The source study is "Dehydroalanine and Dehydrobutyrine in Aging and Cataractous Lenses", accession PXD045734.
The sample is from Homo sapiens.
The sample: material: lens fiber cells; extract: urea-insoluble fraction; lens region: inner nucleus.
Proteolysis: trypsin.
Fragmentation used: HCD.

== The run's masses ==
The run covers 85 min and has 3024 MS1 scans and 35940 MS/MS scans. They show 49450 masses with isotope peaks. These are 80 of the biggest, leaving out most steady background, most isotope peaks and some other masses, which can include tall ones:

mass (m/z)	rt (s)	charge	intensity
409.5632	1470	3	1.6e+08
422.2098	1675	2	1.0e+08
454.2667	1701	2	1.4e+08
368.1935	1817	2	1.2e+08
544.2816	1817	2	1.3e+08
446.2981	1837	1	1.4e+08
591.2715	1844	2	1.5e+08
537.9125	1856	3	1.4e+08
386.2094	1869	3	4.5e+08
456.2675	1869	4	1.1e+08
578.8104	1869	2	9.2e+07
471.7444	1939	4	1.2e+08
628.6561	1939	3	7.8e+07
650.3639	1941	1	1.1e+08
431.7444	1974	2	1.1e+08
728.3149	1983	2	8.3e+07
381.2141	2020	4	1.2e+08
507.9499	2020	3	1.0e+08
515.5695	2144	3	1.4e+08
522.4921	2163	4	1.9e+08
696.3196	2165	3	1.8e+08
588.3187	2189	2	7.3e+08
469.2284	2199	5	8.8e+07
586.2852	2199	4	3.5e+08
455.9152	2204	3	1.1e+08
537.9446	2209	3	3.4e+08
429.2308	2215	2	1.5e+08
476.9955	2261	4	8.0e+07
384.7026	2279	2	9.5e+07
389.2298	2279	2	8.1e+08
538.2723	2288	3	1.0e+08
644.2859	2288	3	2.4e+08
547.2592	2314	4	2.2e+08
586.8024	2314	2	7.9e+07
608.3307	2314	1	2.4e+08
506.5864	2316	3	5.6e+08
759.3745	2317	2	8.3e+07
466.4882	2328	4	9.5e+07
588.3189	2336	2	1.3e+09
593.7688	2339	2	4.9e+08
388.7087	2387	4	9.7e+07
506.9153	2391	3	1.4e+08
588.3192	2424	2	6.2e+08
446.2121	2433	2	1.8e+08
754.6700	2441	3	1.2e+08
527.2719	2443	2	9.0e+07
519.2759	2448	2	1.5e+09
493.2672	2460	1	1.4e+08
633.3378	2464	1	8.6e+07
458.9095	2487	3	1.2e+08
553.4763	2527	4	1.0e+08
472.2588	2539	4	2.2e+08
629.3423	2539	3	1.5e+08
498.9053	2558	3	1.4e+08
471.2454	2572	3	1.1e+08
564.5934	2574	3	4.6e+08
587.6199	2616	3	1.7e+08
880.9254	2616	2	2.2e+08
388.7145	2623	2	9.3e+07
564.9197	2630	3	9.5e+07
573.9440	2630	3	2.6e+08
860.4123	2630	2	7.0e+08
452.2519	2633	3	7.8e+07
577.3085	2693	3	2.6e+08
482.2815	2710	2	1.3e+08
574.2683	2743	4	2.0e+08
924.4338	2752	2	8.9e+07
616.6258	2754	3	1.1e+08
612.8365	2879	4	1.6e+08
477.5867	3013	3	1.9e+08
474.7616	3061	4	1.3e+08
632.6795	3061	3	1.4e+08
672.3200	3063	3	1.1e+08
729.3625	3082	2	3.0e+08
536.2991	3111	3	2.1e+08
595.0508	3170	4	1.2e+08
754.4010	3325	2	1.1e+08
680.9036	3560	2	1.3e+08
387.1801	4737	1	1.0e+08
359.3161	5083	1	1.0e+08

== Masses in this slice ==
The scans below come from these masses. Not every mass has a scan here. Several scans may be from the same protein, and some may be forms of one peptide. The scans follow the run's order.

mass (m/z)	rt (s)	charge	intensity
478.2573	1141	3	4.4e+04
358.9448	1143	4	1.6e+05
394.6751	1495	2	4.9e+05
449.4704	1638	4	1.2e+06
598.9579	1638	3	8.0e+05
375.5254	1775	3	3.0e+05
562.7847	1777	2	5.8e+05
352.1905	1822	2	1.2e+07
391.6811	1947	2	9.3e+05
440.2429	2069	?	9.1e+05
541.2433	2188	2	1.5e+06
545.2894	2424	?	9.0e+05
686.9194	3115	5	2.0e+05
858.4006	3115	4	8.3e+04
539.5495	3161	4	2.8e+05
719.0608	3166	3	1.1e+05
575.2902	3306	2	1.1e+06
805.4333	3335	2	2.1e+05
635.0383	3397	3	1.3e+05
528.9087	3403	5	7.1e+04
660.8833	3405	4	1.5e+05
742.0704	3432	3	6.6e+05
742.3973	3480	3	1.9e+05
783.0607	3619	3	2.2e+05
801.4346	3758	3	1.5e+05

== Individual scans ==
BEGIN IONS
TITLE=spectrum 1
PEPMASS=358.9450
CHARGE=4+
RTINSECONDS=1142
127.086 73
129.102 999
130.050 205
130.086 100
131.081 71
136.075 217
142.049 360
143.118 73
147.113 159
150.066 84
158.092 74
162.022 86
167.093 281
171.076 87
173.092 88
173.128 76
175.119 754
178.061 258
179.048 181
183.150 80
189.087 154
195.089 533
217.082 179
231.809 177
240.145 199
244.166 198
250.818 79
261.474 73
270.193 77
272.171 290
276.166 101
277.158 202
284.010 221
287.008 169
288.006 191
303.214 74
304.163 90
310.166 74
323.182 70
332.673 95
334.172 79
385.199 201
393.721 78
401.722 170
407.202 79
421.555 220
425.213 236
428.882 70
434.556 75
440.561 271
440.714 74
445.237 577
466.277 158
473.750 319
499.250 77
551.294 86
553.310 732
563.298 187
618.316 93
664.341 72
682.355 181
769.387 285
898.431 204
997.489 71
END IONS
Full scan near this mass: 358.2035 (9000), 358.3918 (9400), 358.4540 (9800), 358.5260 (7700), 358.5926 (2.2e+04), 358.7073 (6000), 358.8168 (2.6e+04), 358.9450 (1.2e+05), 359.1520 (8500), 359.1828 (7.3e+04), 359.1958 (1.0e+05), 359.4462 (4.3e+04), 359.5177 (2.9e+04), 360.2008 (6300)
Peak annotations:
129.102 → y1-H2O
130.086 → y1-NH3
136.075 → imm(Y)
143.118 → a2
147.113 → y1
277.158 → y4++
303.214 → y2
323.182 → internal-GHK
332.673 → y5-H2O++
385.199 → y6++
407.202 → internal-SYR
421.555 → y10+++
440.561 → y11+++
440.714 → y7-H2O++
466.277 → y3
499.250 → y8++
553.310 → y4
563.298 → y9++
664.341 → y5-H2O
682.355 → y5
769.387 → y6
898.431 → y7
997.489 → y8
Leading candidate: IGHKVESESYRK
How sure: very strong, 99%
Protein: Enolase-phosphatase E1 (ENOPH1, Q9UHY7)

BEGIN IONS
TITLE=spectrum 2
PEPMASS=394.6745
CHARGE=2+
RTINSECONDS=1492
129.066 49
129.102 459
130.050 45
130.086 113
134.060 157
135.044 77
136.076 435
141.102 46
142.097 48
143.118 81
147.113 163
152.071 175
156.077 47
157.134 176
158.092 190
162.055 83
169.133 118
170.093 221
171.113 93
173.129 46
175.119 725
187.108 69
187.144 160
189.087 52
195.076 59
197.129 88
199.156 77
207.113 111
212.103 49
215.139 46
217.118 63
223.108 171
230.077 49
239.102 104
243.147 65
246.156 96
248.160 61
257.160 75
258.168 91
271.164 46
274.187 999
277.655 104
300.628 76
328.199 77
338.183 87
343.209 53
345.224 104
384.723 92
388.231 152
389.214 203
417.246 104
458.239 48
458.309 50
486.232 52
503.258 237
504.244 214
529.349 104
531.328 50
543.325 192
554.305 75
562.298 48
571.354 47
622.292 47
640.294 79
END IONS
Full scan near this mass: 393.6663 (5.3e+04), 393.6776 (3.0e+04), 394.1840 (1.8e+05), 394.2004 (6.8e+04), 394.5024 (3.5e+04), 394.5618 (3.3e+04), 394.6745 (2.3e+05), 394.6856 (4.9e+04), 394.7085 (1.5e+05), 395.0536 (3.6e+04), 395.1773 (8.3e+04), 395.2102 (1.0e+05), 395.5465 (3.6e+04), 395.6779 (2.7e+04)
Peak annotations: -
Leading candidate: unassigned

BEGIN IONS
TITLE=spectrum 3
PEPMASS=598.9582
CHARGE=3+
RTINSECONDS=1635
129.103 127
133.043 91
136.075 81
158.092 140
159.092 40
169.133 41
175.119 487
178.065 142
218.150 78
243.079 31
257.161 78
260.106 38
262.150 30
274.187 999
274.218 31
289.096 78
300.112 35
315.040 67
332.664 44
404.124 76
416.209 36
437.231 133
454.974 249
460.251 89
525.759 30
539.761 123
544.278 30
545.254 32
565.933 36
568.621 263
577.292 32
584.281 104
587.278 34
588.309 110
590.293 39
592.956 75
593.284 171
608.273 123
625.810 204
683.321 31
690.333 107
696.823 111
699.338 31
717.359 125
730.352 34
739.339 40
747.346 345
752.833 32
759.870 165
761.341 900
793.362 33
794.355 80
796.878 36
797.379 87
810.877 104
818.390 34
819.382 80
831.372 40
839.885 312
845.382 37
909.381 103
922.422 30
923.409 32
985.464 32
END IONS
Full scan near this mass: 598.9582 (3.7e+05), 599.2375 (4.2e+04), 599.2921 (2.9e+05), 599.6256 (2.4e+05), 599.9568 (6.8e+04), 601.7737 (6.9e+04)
Peak annotations:
133.043 → imm(C(cam))
158.092 → y1-NH3
175.119 → y1
257.161 → y2-NH3
260.106 → b2
274.187 → y2
416.209 → b3
437.231 → y7++
460.251 → y4
539.761 → b8++
545.254 → b4
565.933 → y13+++
588.309 → y5
592.956 → prec-H2O+++
593.284 → prec-NH3+++
625.810 → y10++
690.333 → y11++
696.823 → b11++
699.338 → y6-H2O
717.359 → y6
752.833 → b12-NH3++
759.870 → y12-NH3++
761.341 → b12++
793.362 → b6
810.877 → b13++
839.885 → y13-NH3++
922.422 → b7
985.464 → y8-NH3
Leading candidate: VC(cam)REFTEREQGEVR
How sure: very strong, 99%
Protein: Ubiquitin carboxyl-terminal hydrolase isozyme L1 (UCHL1, P09936)
Probably mixed in: C(cam)QDWGAM(ox)DAK (2+), giving y2 218.150, b2 289.096, b3 404.124, y6 608.273, y7 794.355, y8 909.381

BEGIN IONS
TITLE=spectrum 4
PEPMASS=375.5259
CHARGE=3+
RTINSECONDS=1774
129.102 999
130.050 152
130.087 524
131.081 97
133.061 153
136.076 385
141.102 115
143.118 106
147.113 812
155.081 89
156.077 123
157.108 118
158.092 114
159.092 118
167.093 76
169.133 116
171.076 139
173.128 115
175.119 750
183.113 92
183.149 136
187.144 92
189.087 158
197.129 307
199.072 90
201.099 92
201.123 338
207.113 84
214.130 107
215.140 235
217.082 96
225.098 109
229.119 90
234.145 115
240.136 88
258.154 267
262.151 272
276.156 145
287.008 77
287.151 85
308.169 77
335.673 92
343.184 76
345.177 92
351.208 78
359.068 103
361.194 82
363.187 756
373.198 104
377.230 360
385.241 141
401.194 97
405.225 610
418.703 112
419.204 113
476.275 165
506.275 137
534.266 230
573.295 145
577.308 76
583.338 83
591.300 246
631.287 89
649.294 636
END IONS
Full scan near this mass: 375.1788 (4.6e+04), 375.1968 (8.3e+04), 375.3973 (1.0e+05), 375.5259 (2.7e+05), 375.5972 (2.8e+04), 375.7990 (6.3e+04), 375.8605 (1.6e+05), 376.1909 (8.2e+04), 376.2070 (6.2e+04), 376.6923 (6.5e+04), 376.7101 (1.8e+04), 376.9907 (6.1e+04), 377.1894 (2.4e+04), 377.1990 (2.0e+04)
Peak annotations:
129.102 → y1-H2O
130.087 → y1-NH3
147.113 → y1
173.128 → internal-IS-CO
183.113 → internal-IS-H2O
189.087 → internal-SE-CO
199.072 → internal-SE-H2O
201.123 → internal-IS
217.082 → internal-SE
229.119 → internal-DI
258.154 → b2
276.156 → y2
287.151 → y5-H2O++
345.177 → y3-H2O
363.187 → y3
377.230 → a3
405.225 → b3
476.275 → y4
506.275 → a4
534.266 → b4
573.295 → y5-H2O
591.300 → y5
631.287 → b5-H2O
649.294 → b5
Leading candidate: RTFEDISEK
How sure: very strong, 99%
Protein: Glutathione synthetase (GSS, P48637)

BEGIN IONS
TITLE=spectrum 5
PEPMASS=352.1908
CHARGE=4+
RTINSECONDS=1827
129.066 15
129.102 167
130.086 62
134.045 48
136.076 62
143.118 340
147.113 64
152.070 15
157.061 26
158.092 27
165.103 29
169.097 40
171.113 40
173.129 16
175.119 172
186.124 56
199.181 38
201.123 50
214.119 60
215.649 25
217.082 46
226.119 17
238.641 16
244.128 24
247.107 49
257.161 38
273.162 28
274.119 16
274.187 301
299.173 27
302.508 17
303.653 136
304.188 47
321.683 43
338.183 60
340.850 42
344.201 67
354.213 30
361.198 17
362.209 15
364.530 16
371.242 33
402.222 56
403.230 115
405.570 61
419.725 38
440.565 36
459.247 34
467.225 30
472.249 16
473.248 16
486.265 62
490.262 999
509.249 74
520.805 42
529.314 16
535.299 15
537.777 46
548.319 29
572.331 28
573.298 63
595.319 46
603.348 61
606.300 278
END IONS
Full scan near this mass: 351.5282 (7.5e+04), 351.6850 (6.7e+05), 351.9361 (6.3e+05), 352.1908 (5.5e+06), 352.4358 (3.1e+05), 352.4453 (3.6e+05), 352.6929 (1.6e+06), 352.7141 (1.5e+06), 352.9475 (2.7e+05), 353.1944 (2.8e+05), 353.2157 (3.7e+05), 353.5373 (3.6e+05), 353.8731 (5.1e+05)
Peak annotations: -
Leading candidate: none found

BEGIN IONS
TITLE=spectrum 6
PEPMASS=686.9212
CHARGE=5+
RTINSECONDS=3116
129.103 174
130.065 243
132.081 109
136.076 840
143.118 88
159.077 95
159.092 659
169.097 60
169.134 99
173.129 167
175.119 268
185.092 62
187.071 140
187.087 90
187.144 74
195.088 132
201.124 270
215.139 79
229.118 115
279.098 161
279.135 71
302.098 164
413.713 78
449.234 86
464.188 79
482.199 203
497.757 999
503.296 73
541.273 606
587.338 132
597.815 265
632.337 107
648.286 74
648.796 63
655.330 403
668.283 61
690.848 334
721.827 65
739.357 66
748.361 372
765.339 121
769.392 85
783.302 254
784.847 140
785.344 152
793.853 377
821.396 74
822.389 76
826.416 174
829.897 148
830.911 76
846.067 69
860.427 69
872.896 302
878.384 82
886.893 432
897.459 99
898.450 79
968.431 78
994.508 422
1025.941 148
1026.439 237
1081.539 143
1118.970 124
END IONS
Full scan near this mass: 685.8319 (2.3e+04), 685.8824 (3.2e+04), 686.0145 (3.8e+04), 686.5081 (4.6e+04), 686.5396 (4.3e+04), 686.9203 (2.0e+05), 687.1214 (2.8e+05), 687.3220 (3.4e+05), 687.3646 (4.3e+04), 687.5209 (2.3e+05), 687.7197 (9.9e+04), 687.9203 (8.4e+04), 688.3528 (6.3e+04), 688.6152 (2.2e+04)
Peak annotations:
136.076 → imm(Y)
159.077 → internal-SA
159.092 → imm(W)
169.097 → internal-PA
173.129 → internal-LS-CO
175.119 → y1
185.092 → internal-SP
187.071 → internal-GE
195.088 → b2
201.124 → internal-LS
229.118 → internal-N(deam)L
279.098 → internal-YD
302.098 → internal-DAD
413.713 → y7++
449.234 → y8++
464.188 → b5-H2O
482.199 → b5
497.757 → y9++
503.296 → y4
541.273 → y10++
597.815 → y11++
632.337 → y5
648.286 → b11++
655.330 → y12++
668.283 → b6
690.848 → y13++
721.827 → b12++
739.357 → y14-H2O++
748.361 → y14++
765.339 → b13++
769.392 → y6
783.302 → b7
784.847 → b14-H2O++
785.344 → b14-NH3++
793.853 → b14++
826.416 → y7
829.897 → y15++
878.384 → b8-H2O
886.893 → b15++
897.459 → y8
968.431 → b16++
994.508 → y9
1025.941 → b17++
1026.439 → b17++ iso1
1081.539 → y10
1118.970 → b19++
Leading candidate: HGESAWN(deam)LENRFSGWYDADLSPAGHEEAKR
How sure: strong, 95%
Protein: Phosphoglycerate mutase 1 (PGAM1, P18669)

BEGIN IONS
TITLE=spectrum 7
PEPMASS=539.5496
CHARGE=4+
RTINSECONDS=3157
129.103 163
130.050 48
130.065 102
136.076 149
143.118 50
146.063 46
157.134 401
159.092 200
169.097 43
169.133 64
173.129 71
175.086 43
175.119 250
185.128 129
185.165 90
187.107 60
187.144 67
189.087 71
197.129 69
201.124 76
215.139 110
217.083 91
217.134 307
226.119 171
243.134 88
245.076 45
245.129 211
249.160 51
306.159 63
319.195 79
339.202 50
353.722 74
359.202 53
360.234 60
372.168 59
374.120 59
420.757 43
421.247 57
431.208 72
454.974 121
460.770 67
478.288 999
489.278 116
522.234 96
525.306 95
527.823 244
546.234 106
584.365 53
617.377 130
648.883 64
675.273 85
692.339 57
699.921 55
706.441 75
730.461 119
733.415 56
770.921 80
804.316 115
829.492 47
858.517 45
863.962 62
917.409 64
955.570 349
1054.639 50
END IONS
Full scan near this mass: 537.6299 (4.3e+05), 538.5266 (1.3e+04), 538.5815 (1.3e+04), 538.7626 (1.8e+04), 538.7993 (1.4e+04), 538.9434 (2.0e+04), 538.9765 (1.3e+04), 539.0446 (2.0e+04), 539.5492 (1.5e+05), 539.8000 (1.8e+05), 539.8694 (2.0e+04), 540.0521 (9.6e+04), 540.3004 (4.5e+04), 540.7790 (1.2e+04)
Peak annotations:
157.134 → a2
159.092 → imm(W)
169.133 → internal-VP-CO
175.119 → y1
185.128 → b2
197.129 → internal-VP
215.139 → internal-EI-CO
217.083 → internal-N(deam)E-CO
217.134 → internal-PF-CO
226.119 → internal-PQ
243.134 → internal-EI
245.076 → internal-N(deam)E
245.129 → internal-PF
319.195 → y8+++
339.202 → internal-PQI
360.234 → y3
374.120 → internal-N(deam)EE
420.757 → y7-H2O++
421.247 → y7-NH3++
431.208 → internal-PFW
478.288 → y8++
489.278 → y4
527.823 → y9++
546.234 → internal-PFWN(deam)
584.365 → y10++
617.377 → y5
648.883 → y11++
675.273 → internal-PFWN(deam)E
730.461 → y6
770.921 → y13++
804.316 → internal-PFWN(deam)EE
858.517 → y7
863.962 → y14++
955.570 → y8
1054.639 → y9
Leading candidate: ALPFWN(deam)EEIVPQIKEGKR
How sure: strong, 90%
Also possible: ALPFWNEEIVPQIKEGKR selected as M+1 [very weak, 5%]
The 1 Da shift has two readings: isotope or deamidation.
Protein: Phosphoglycerate mutase 1 (PGAM1, P18669) (or a close relative)

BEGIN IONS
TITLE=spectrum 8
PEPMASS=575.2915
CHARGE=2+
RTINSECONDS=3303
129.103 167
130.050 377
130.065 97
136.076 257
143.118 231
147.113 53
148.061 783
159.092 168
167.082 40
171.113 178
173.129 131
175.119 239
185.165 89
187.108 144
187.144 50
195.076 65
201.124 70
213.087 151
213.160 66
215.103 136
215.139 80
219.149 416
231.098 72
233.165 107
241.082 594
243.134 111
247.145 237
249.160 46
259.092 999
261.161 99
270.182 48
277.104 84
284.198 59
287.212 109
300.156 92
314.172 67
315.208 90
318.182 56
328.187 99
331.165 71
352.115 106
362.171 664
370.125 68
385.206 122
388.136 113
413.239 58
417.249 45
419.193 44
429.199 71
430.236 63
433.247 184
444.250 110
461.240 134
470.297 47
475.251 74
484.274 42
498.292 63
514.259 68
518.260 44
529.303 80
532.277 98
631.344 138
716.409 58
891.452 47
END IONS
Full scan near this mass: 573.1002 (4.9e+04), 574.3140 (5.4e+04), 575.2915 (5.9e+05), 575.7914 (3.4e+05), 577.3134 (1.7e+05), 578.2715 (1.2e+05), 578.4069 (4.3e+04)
Peak annotations:
130.050 → y1-H2O
143.118 → internal-LG-CO
148.061 → y1
171.113 → internal-LG
185.165 → internal-VL-CO
187.108 → internal-VD-CO
213.160 → internal-VL
215.103 → internal-VD
215.139 → internal-LE-CO
219.149 → a2
243.134 → internal-LE
247.145 → b2
259.092 → y2-H2O
270.182 → internal-VLG
277.104 → y2
284.198 → internal-LGL
300.156 → internal-GLE
314.172 → internal-VDV
328.187 → internal-DVL
362.171 → b3
385.206 → internal-DVLG
388.136 → y3-H2O
413.239 → internal-LGLE
429.199 → internal-GLEE
433.247 → a4
461.240 → b4
631.344 → b6
Leading candidate: FVDVLGLEEE
How sure: very strong, 99%
Protein: Ubiquitin carboxyl-terminal hydrolase isozyme L1 (UCHL1, P09936)

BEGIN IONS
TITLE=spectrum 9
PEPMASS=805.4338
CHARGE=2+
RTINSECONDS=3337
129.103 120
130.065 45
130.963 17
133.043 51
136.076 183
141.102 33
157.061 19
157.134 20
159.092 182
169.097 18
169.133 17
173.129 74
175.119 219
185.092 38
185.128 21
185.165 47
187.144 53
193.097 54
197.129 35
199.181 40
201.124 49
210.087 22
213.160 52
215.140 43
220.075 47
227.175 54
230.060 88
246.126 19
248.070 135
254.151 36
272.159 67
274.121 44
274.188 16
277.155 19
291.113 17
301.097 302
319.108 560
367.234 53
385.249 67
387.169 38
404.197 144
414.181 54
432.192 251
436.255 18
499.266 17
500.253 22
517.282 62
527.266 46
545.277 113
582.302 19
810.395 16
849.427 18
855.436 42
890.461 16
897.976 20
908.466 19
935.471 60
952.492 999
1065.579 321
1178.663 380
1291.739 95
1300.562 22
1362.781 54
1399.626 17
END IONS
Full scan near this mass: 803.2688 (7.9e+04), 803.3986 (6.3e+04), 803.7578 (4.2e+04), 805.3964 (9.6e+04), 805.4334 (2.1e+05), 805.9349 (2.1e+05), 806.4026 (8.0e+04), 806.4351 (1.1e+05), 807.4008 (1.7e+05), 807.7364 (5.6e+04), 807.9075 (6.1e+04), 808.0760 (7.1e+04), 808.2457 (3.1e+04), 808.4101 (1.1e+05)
Peak annotations:
133.043 → a1
136.076 → imm(Y)
157.134 → internal-AI-CO
175.119 → y1
185.128 → internal-AI
199.181 → internal-IL-CO
220.075 → a2
227.175 → internal-IL
230.060 → b2-H2O
248.070 → b2
254.151 → internal-SAI-H2O
272.159 → internal-SAI
291.113 → a3
301.097 → b3-H2O
319.108 → b3
404.197 → a4
414.181 → b4-H2O
432.192 → b4
517.282 → a5
527.266 → b5-H2O
545.277 → b5
582.302 → y4
855.436 → y7
935.471 → y8-NH3
952.492 → y8
1065.579 → y9
1178.663 → y10
1291.739 → y11
1362.781 → y12
Leading candidate: C(cam)SAILLPTTAYMLR
How sure: very strong, 99%
Protein: Probable imidazolonepropionase (AMDHD1, Q96NU7)

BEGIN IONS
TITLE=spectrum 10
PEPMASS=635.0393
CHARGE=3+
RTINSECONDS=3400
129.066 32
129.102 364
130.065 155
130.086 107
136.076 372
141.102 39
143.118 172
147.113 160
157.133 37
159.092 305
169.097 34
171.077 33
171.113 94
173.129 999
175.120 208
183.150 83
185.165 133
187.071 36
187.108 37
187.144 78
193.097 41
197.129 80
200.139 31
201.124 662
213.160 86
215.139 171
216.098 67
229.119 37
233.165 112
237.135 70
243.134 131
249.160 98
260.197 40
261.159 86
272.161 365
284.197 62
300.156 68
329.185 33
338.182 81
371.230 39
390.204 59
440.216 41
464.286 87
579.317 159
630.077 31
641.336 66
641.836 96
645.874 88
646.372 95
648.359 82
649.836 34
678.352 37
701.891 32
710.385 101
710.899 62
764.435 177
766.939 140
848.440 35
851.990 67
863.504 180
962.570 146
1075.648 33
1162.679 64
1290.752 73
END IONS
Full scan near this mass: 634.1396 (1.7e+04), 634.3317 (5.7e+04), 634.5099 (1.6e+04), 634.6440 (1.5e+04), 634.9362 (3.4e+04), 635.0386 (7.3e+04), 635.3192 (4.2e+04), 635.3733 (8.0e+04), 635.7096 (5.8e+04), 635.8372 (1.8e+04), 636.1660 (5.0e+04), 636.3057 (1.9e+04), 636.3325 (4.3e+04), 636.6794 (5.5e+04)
Peak annotations:
129.066 → internal-GA
129.102 → y1-H2O
130.086 → y1-NH3
143.118 → internal-AV-CO
147.113 → y1
171.113 → internal-AV
173.129 → a2
185.165 → internal-VL-CO
187.071 → internal-EG
201.124 → b2
213.160 → internal-VL
215.139 → internal-LE-CO
216.098 → internal-GAS
233.165 → internal-FI-CO
243.134 → internal-LE
260.197 → y2
261.159 → internal-FI
272.161 → b3
284.197 → internal-LAV
300.156 → internal-LEG
329.185 → internal-GASL
371.230 → b4
464.286 → y4
579.317 → y5
645.874 → y13++
646.372 → y13++ iso1
701.891 → y14-NH3++
710.385 → y14++
764.435 → y7
766.939 → y15++
851.990 → y17++
863.504 → y8
962.570 → y9
1075.648 → y10
1162.679 → y11
1290.752 → y13
Leading candidate: SLAVLEGASLVVGKDGFIK
How sure: very strong, 99%
Protein: Probable imidazolonepropionase (AMDHD1, Q96NU7)

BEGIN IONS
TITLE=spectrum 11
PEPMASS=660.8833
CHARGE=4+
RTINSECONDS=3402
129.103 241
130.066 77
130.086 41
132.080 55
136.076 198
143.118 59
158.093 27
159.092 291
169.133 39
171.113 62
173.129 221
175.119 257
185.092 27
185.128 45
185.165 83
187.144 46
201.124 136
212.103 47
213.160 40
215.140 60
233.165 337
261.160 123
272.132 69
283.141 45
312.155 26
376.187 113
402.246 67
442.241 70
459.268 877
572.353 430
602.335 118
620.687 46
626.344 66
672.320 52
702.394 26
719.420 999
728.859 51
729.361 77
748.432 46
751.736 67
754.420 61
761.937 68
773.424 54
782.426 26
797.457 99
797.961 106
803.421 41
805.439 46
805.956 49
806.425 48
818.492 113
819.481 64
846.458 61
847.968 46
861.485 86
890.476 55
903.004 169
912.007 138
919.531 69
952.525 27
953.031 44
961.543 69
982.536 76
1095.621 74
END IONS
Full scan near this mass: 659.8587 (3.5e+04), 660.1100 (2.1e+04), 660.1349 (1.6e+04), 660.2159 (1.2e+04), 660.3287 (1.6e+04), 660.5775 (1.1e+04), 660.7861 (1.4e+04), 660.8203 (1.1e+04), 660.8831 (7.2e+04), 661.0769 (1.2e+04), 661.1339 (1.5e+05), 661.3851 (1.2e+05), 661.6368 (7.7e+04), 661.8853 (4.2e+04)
Peak annotations:
143.118 → internal-GI-CO
158.093 → y1-NH3
171.113 → internal-GI
173.129 → internal-TV-CO
175.119 → y1
185.128 → internal-IA
185.165 → internal-VL-CO
201.124 → internal-TV
213.160 → internal-VL
233.165 → a2
261.160 → b2
376.187 → b3
402.246 → y3
442.241 → b7++
459.268 → y4
572.353 → y5
702.394 → y6-NH3
719.420 → y6
754.420 → b6
761.937 → b13++
797.457 → b14++
797.961 → b14++ iso1
818.492 → y7
861.485 → b15++
903.004 → b16-H2O++
912.007 → b16++
919.531 → y8
953.031 → b17-NH3++
961.543 → b17++
982.536 → b8
1095.621 → b9
Leading candidate: LFDIHKQ(deam)VLKEGIAQTVFLGLNR
How sure: strong, 95%
Protein: Glutathione synthetase (GSS, P48637)

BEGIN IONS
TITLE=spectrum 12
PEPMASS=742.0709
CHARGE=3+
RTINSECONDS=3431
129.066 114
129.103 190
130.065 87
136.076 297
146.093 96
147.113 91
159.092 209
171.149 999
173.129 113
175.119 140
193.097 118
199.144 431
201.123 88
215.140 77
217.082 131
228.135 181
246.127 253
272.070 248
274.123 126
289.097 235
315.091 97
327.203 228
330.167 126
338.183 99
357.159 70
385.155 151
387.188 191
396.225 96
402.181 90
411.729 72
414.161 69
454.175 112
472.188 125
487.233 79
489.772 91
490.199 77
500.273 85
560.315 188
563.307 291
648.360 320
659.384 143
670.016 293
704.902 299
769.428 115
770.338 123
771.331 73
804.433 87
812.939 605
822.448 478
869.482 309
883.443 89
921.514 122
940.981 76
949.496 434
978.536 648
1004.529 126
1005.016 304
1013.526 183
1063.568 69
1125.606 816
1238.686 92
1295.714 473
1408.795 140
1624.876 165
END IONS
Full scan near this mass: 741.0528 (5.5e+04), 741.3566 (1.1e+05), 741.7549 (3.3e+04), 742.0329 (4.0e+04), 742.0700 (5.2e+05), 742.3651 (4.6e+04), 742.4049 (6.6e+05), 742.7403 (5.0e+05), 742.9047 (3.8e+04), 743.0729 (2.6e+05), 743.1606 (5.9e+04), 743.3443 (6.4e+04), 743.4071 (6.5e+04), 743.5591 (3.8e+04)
Peak annotations:
129.103 → y1-H2O
136.076 → imm(Y)
147.113 → y1
171.149 → a2
173.129 → internal-IS-CO
199.144 → b2
201.123 → internal-IS
217.082 → internal-SE
228.135 → internal-VQ
246.127 → internal-C(cam)I-CO
274.123 → internal-C(cam)I
289.097 → internal-QC(cam)
327.203 → b3
330.167 → internal-ISE
387.188 → y3-NH3
402.181 → internal-QC(cam)I
411.729 → y6++
487.233 → b4
489.772 → y8++
490.199 → internal-C(cam)ISE
560.315 → y4
563.307 → y9++
648.360 → y11++
659.384 → y5
704.902 → y12++
769.428 → y13++
804.433 → y6-H2O
812.939 → y14++
822.448 → y6
869.482 → y15++
921.514 → y7
940.981 → y16-NH3++
949.496 → y16++
978.536 → y8
1004.529 → y17-H2O++
1005.016 → y17-NH3++
1013.526 → y17++
1125.606 → y9
1238.686 → y10
1295.714 → y11
1408.795 → y12
1624.876 → y14
Leading candidate: VVQC(cam)ISELGIFGVYVRQEK
How sure: very strong, 99%
Protein: Glutathione synthetase (GSS, P48637)

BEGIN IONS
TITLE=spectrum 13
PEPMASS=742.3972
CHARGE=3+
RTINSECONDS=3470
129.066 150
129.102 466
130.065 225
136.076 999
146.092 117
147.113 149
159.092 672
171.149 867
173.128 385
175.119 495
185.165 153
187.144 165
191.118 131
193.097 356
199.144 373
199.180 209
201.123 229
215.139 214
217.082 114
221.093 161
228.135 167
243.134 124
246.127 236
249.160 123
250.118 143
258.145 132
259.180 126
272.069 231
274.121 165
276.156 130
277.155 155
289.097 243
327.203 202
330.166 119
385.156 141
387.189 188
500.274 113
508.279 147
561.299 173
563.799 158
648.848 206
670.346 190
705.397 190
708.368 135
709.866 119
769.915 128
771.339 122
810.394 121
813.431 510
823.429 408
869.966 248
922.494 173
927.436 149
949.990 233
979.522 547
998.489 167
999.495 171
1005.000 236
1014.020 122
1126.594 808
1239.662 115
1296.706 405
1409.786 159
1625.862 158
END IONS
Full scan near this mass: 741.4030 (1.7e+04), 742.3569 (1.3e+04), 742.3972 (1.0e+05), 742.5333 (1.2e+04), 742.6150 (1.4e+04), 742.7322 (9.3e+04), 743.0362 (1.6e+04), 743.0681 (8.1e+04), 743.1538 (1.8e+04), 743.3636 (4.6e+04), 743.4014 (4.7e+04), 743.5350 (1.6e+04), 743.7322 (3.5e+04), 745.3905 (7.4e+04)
Compared with scan 12, the neutral mass is about 0.98 Da heavier. The peaks in common include that scan's b2, b3 and y1. Shifted by that mass: scan 12's y4 to 561.299, y6 to 823.429, y7 to 922.494, y8 to 979.522, y9 to 1126.594.
Peak annotations:
129.102 → y1-H2O
136.076 → imm(Y)
147.113 → y1
171.149 → a2
173.128 → internal-IS-CO
199.144 → b2
201.123 → internal-IS
215.139 → internal-EL-CO
217.082 → internal-SE
228.135 → internal-VQ
243.134 → internal-EL
246.127 → internal-C(cam)I-CO
258.145 → y2-H2O
274.121 → internal-C(cam)I
276.156 → y2
289.097 → internal-QC(cam)
327.203 → b3
330.166 → internal-ISE
387.189 → y3-H2O
561.299 → y4
563.799 → y9++
648.848 → y11++
705.397 → y12++
769.915 → y13++
813.431 → y14++
823.429 → y6
869.966 → y15++
922.494 → y7
949.990 → y16++
979.522 → y8
1005.000 → y17-H2O++
1014.020 → y17++
1126.594 → y9
1239.662 → y10
1296.706 → y11
1409.786 → y12
1625.862 → y14
Leading candidate: VVQC(cam)ISELGIFGVYVRQ(deam)EK
How sure: very strong, 99%
Protein: Glutathione synthetase (GSS, P48637)

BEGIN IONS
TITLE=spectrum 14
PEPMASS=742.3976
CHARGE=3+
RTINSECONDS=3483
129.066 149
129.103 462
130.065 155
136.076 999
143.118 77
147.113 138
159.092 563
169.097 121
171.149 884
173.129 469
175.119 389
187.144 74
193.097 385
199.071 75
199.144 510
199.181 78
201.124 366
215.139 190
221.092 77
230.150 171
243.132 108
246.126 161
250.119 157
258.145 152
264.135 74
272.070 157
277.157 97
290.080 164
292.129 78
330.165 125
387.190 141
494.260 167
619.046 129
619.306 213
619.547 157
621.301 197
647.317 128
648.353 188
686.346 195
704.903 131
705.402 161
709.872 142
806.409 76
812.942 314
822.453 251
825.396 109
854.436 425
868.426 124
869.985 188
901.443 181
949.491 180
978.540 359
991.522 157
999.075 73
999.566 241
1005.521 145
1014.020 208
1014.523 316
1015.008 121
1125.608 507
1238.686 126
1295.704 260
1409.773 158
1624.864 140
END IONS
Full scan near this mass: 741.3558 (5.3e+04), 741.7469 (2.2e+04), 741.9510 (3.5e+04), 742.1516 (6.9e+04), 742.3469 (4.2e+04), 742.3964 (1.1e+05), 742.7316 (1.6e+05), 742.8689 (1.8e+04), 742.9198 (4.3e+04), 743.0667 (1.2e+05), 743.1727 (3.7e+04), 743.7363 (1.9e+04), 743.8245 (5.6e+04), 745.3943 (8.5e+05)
The same precursor as scan 13 and at about the same time. A modification may sit on another residue here, which would move the fragments between the two sites. Shared peaks include scan 13's b2, y1 and y17++.
Peak annotations:
129.103 → y1-H2O
136.076 → imm(Y)
147.113 → y1
171.149 → a2
199.144 → b2
258.145 → y2-H2O
330.165 → internal-ISE
387.190 → y3-NH3
648.353 → y11++
704.903 → y12++
705.402 → y12++ iso1
812.942 → y14++
822.453 → y6
949.491 → y16++
978.540 → y8
1005.521 → y17-NH3++
1014.020 → y17++
1014.523 → y17++ iso1
1125.608 → y9
1238.686 → y10
1295.704 → y11
1624.864 → y14
Leading candidate: VVQ(deam)C(cam)ISELGIFGVYVRQEK
How sure: strong, 85%
Also possible: VVQC(cam)ISELGIFGVYVRQEK selected as M+1 [very weak, 10%]
The 1 Da shift has two readings: isotope or deamidation.
Protein: Glutathione synthetase (GSS, P48637)

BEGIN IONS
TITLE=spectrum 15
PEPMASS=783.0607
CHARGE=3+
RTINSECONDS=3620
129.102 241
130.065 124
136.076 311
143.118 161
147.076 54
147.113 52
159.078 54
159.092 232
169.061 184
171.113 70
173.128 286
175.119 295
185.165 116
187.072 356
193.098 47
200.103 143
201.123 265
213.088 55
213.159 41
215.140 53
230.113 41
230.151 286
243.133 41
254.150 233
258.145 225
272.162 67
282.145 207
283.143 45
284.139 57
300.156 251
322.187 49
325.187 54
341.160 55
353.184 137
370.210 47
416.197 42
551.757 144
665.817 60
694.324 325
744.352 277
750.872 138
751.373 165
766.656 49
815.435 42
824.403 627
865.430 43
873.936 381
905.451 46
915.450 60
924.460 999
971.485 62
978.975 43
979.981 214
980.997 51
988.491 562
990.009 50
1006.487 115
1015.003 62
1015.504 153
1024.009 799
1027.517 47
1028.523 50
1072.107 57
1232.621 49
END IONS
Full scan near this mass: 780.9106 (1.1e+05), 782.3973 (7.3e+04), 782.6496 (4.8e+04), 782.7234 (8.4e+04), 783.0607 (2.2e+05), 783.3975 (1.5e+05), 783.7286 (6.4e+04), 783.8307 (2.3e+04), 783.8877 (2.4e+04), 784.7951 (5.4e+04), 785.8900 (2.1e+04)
Peak annotations:
136.076 → imm(Y)
143.118 → internal-GI-CO
159.078 → a2
169.061 → b2-H2O
171.113 → internal-GI
173.128 → internal-TV-CO
175.119 → y1
187.072 → b2
200.103 → internal-AQ
201.123 → internal-TV
230.113 → internal-QT
272.162 → a3
282.145 → b3-H2O
300.156 → b3
353.184 → b4-H2O
370.210 → internal-GIAQ
551.757 → y8++
665.817 → y10++
694.324 → y11++
744.352 → y5
750.872 → y12++
751.373 → y12++ iso1
824.403 → y13++
865.430 → y14-NH3++
873.936 → y14++
915.450 → y15-H2O++
924.460 → y15++
979.981 → y16-NH3++
988.491 → y16++
1015.003 → y17-H2O++
1015.504 → y17-NH3++
1024.009 → y17++
Leading candidate: EGIAQTVFLGLN(deam)RSDYMFQR selected as M+1
How sure: strong, 90%
Protein: Glutathione synthetase (GSS, P48637)

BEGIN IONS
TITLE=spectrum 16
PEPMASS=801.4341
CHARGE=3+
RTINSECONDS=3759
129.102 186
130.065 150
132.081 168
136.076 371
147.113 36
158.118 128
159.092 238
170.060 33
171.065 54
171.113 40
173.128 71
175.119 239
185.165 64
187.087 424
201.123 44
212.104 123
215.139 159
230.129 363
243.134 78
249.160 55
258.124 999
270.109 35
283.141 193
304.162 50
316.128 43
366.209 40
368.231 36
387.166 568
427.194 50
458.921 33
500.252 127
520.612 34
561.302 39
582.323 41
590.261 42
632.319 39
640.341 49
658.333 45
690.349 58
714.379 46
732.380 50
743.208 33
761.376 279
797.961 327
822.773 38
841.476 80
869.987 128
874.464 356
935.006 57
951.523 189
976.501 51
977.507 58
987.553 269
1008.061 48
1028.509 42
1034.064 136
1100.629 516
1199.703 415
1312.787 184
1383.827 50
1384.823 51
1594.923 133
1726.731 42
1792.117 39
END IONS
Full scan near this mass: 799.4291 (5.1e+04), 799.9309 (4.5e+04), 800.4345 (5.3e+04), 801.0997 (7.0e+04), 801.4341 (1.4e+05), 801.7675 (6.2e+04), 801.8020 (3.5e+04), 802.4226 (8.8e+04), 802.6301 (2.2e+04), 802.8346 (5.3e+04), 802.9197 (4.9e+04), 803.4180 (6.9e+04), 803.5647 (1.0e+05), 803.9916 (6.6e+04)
Peak annotations:
136.076 → imm(Y)
159.092 → imm(W)
175.119 → y1
212.104 → internal-PN
215.139 → internal-EL-CO
230.129 → a2
243.134 → internal-EL
258.124 → b2
283.141 → internal-PNA
304.162 → y2
316.128 → internal-WE
387.166 → b3
500.252 → b4
561.302 → y4
690.349 → y5
761.376 → y6
797.961 → y14++
841.476 → y15++
869.987 → y16++
874.464 → y7
951.523 → y17++
987.553 → y8
1008.061 → y18++
1100.629 → y9
1199.703 → y10
1312.787 → y11
1383.827 → y12
1384.823 → y12 iso1
1594.923 → y14
Leading candidate: AWELYGSPNALVLLIAQ(deam)EKER selected as M+1
How sure: strong, 90%
Protein: Glutathione synthetase (GSS, P48637)

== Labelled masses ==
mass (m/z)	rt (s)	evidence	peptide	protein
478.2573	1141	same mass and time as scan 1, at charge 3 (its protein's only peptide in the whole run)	IGHKVESESYRK	ENOPH1 (rests on one peptide)
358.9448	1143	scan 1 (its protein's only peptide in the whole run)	IGHKVESESYRK	ENOPH1 (rests on one peptide)
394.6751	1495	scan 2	not assigned	-
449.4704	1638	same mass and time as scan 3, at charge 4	VC(cam)REFTEREQGEVR	UCHL1
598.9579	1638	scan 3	VC(cam)REFTEREQGEVR	UCHL1
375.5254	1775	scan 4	RTFEDISEK	GSS
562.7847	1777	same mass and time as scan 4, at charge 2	RTFEDISEK	GSS
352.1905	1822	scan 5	not assigned	-
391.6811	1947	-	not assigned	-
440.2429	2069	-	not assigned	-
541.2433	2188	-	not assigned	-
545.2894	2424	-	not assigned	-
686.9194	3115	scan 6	HGESAWN(deam)LENRFSGWYDADLSPAGHEEAKR	PGAM1
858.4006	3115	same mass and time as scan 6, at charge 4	HGESAWN(deam)LENRFSGWYDADLSPAGHEEAKR	PGAM1
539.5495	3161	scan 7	ALPFWN(deam)EEIVPQIKEGKR	PGAM1 (or a close relative)
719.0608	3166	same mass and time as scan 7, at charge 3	ALPFWN(deam)EEIVPQIKEGKR	PGAM1 (or a close relative)
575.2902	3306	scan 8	FVDVLGLEEE	UCHL1
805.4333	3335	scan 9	C(cam)SAILLPTTAYMLR	AMDHD1
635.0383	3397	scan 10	SLAVLEGASLVVGKDGFIK	AMDHD1
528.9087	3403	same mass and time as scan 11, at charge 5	LFDIHKQ(deam)VLKEGIAQTVFLGLNR	GSS
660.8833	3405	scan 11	LFDIHKQ(deam)VLKEGIAQTVFLGLNR	GSS
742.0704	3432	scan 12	VVQC(cam)ISELGIFGVYVRQEK	GSS
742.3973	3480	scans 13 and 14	VVQC(cam)ISELGIFGVYVRQ(deam)EK	GSS
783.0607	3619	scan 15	EGIAQTVFLGLN(deam)RSDYMFQR selected as M+1	GSS
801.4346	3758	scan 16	AWELYGSPNALVLLIAQ(deam)EKER selected as M+1	GSS

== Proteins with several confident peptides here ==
- Scans 3 and 8: 2 peptides of Ubiquitin carboxyl-terminal hydrolase isozyme L1 (UCHL1, P09936). These scans cover residues 28-37 and 200-213 of its 223 residues.
- Scans 4, 11, 12, 13, 14, 15 and 16: 5 peptides of Glutathione synthetase (GSS, P48637). These scans cover residues 103-132, 195-215, 237-245 and 419-437 of its 474 residues.
- Scans 6 and 7: 2 peptides of Phosphoglycerate mutase 1 (PGAM1, P18669). These scans cover residues 11-40 and 163-180 of its 254 residues. 1 of the peptides could also come from a close relative.
- Scans 9 and 10: 2 peptides of Probable imidazolonepropionase (AMDHD1, Q96NU7). These scans cover residues 33-51 and 300-313 of its 426 residues.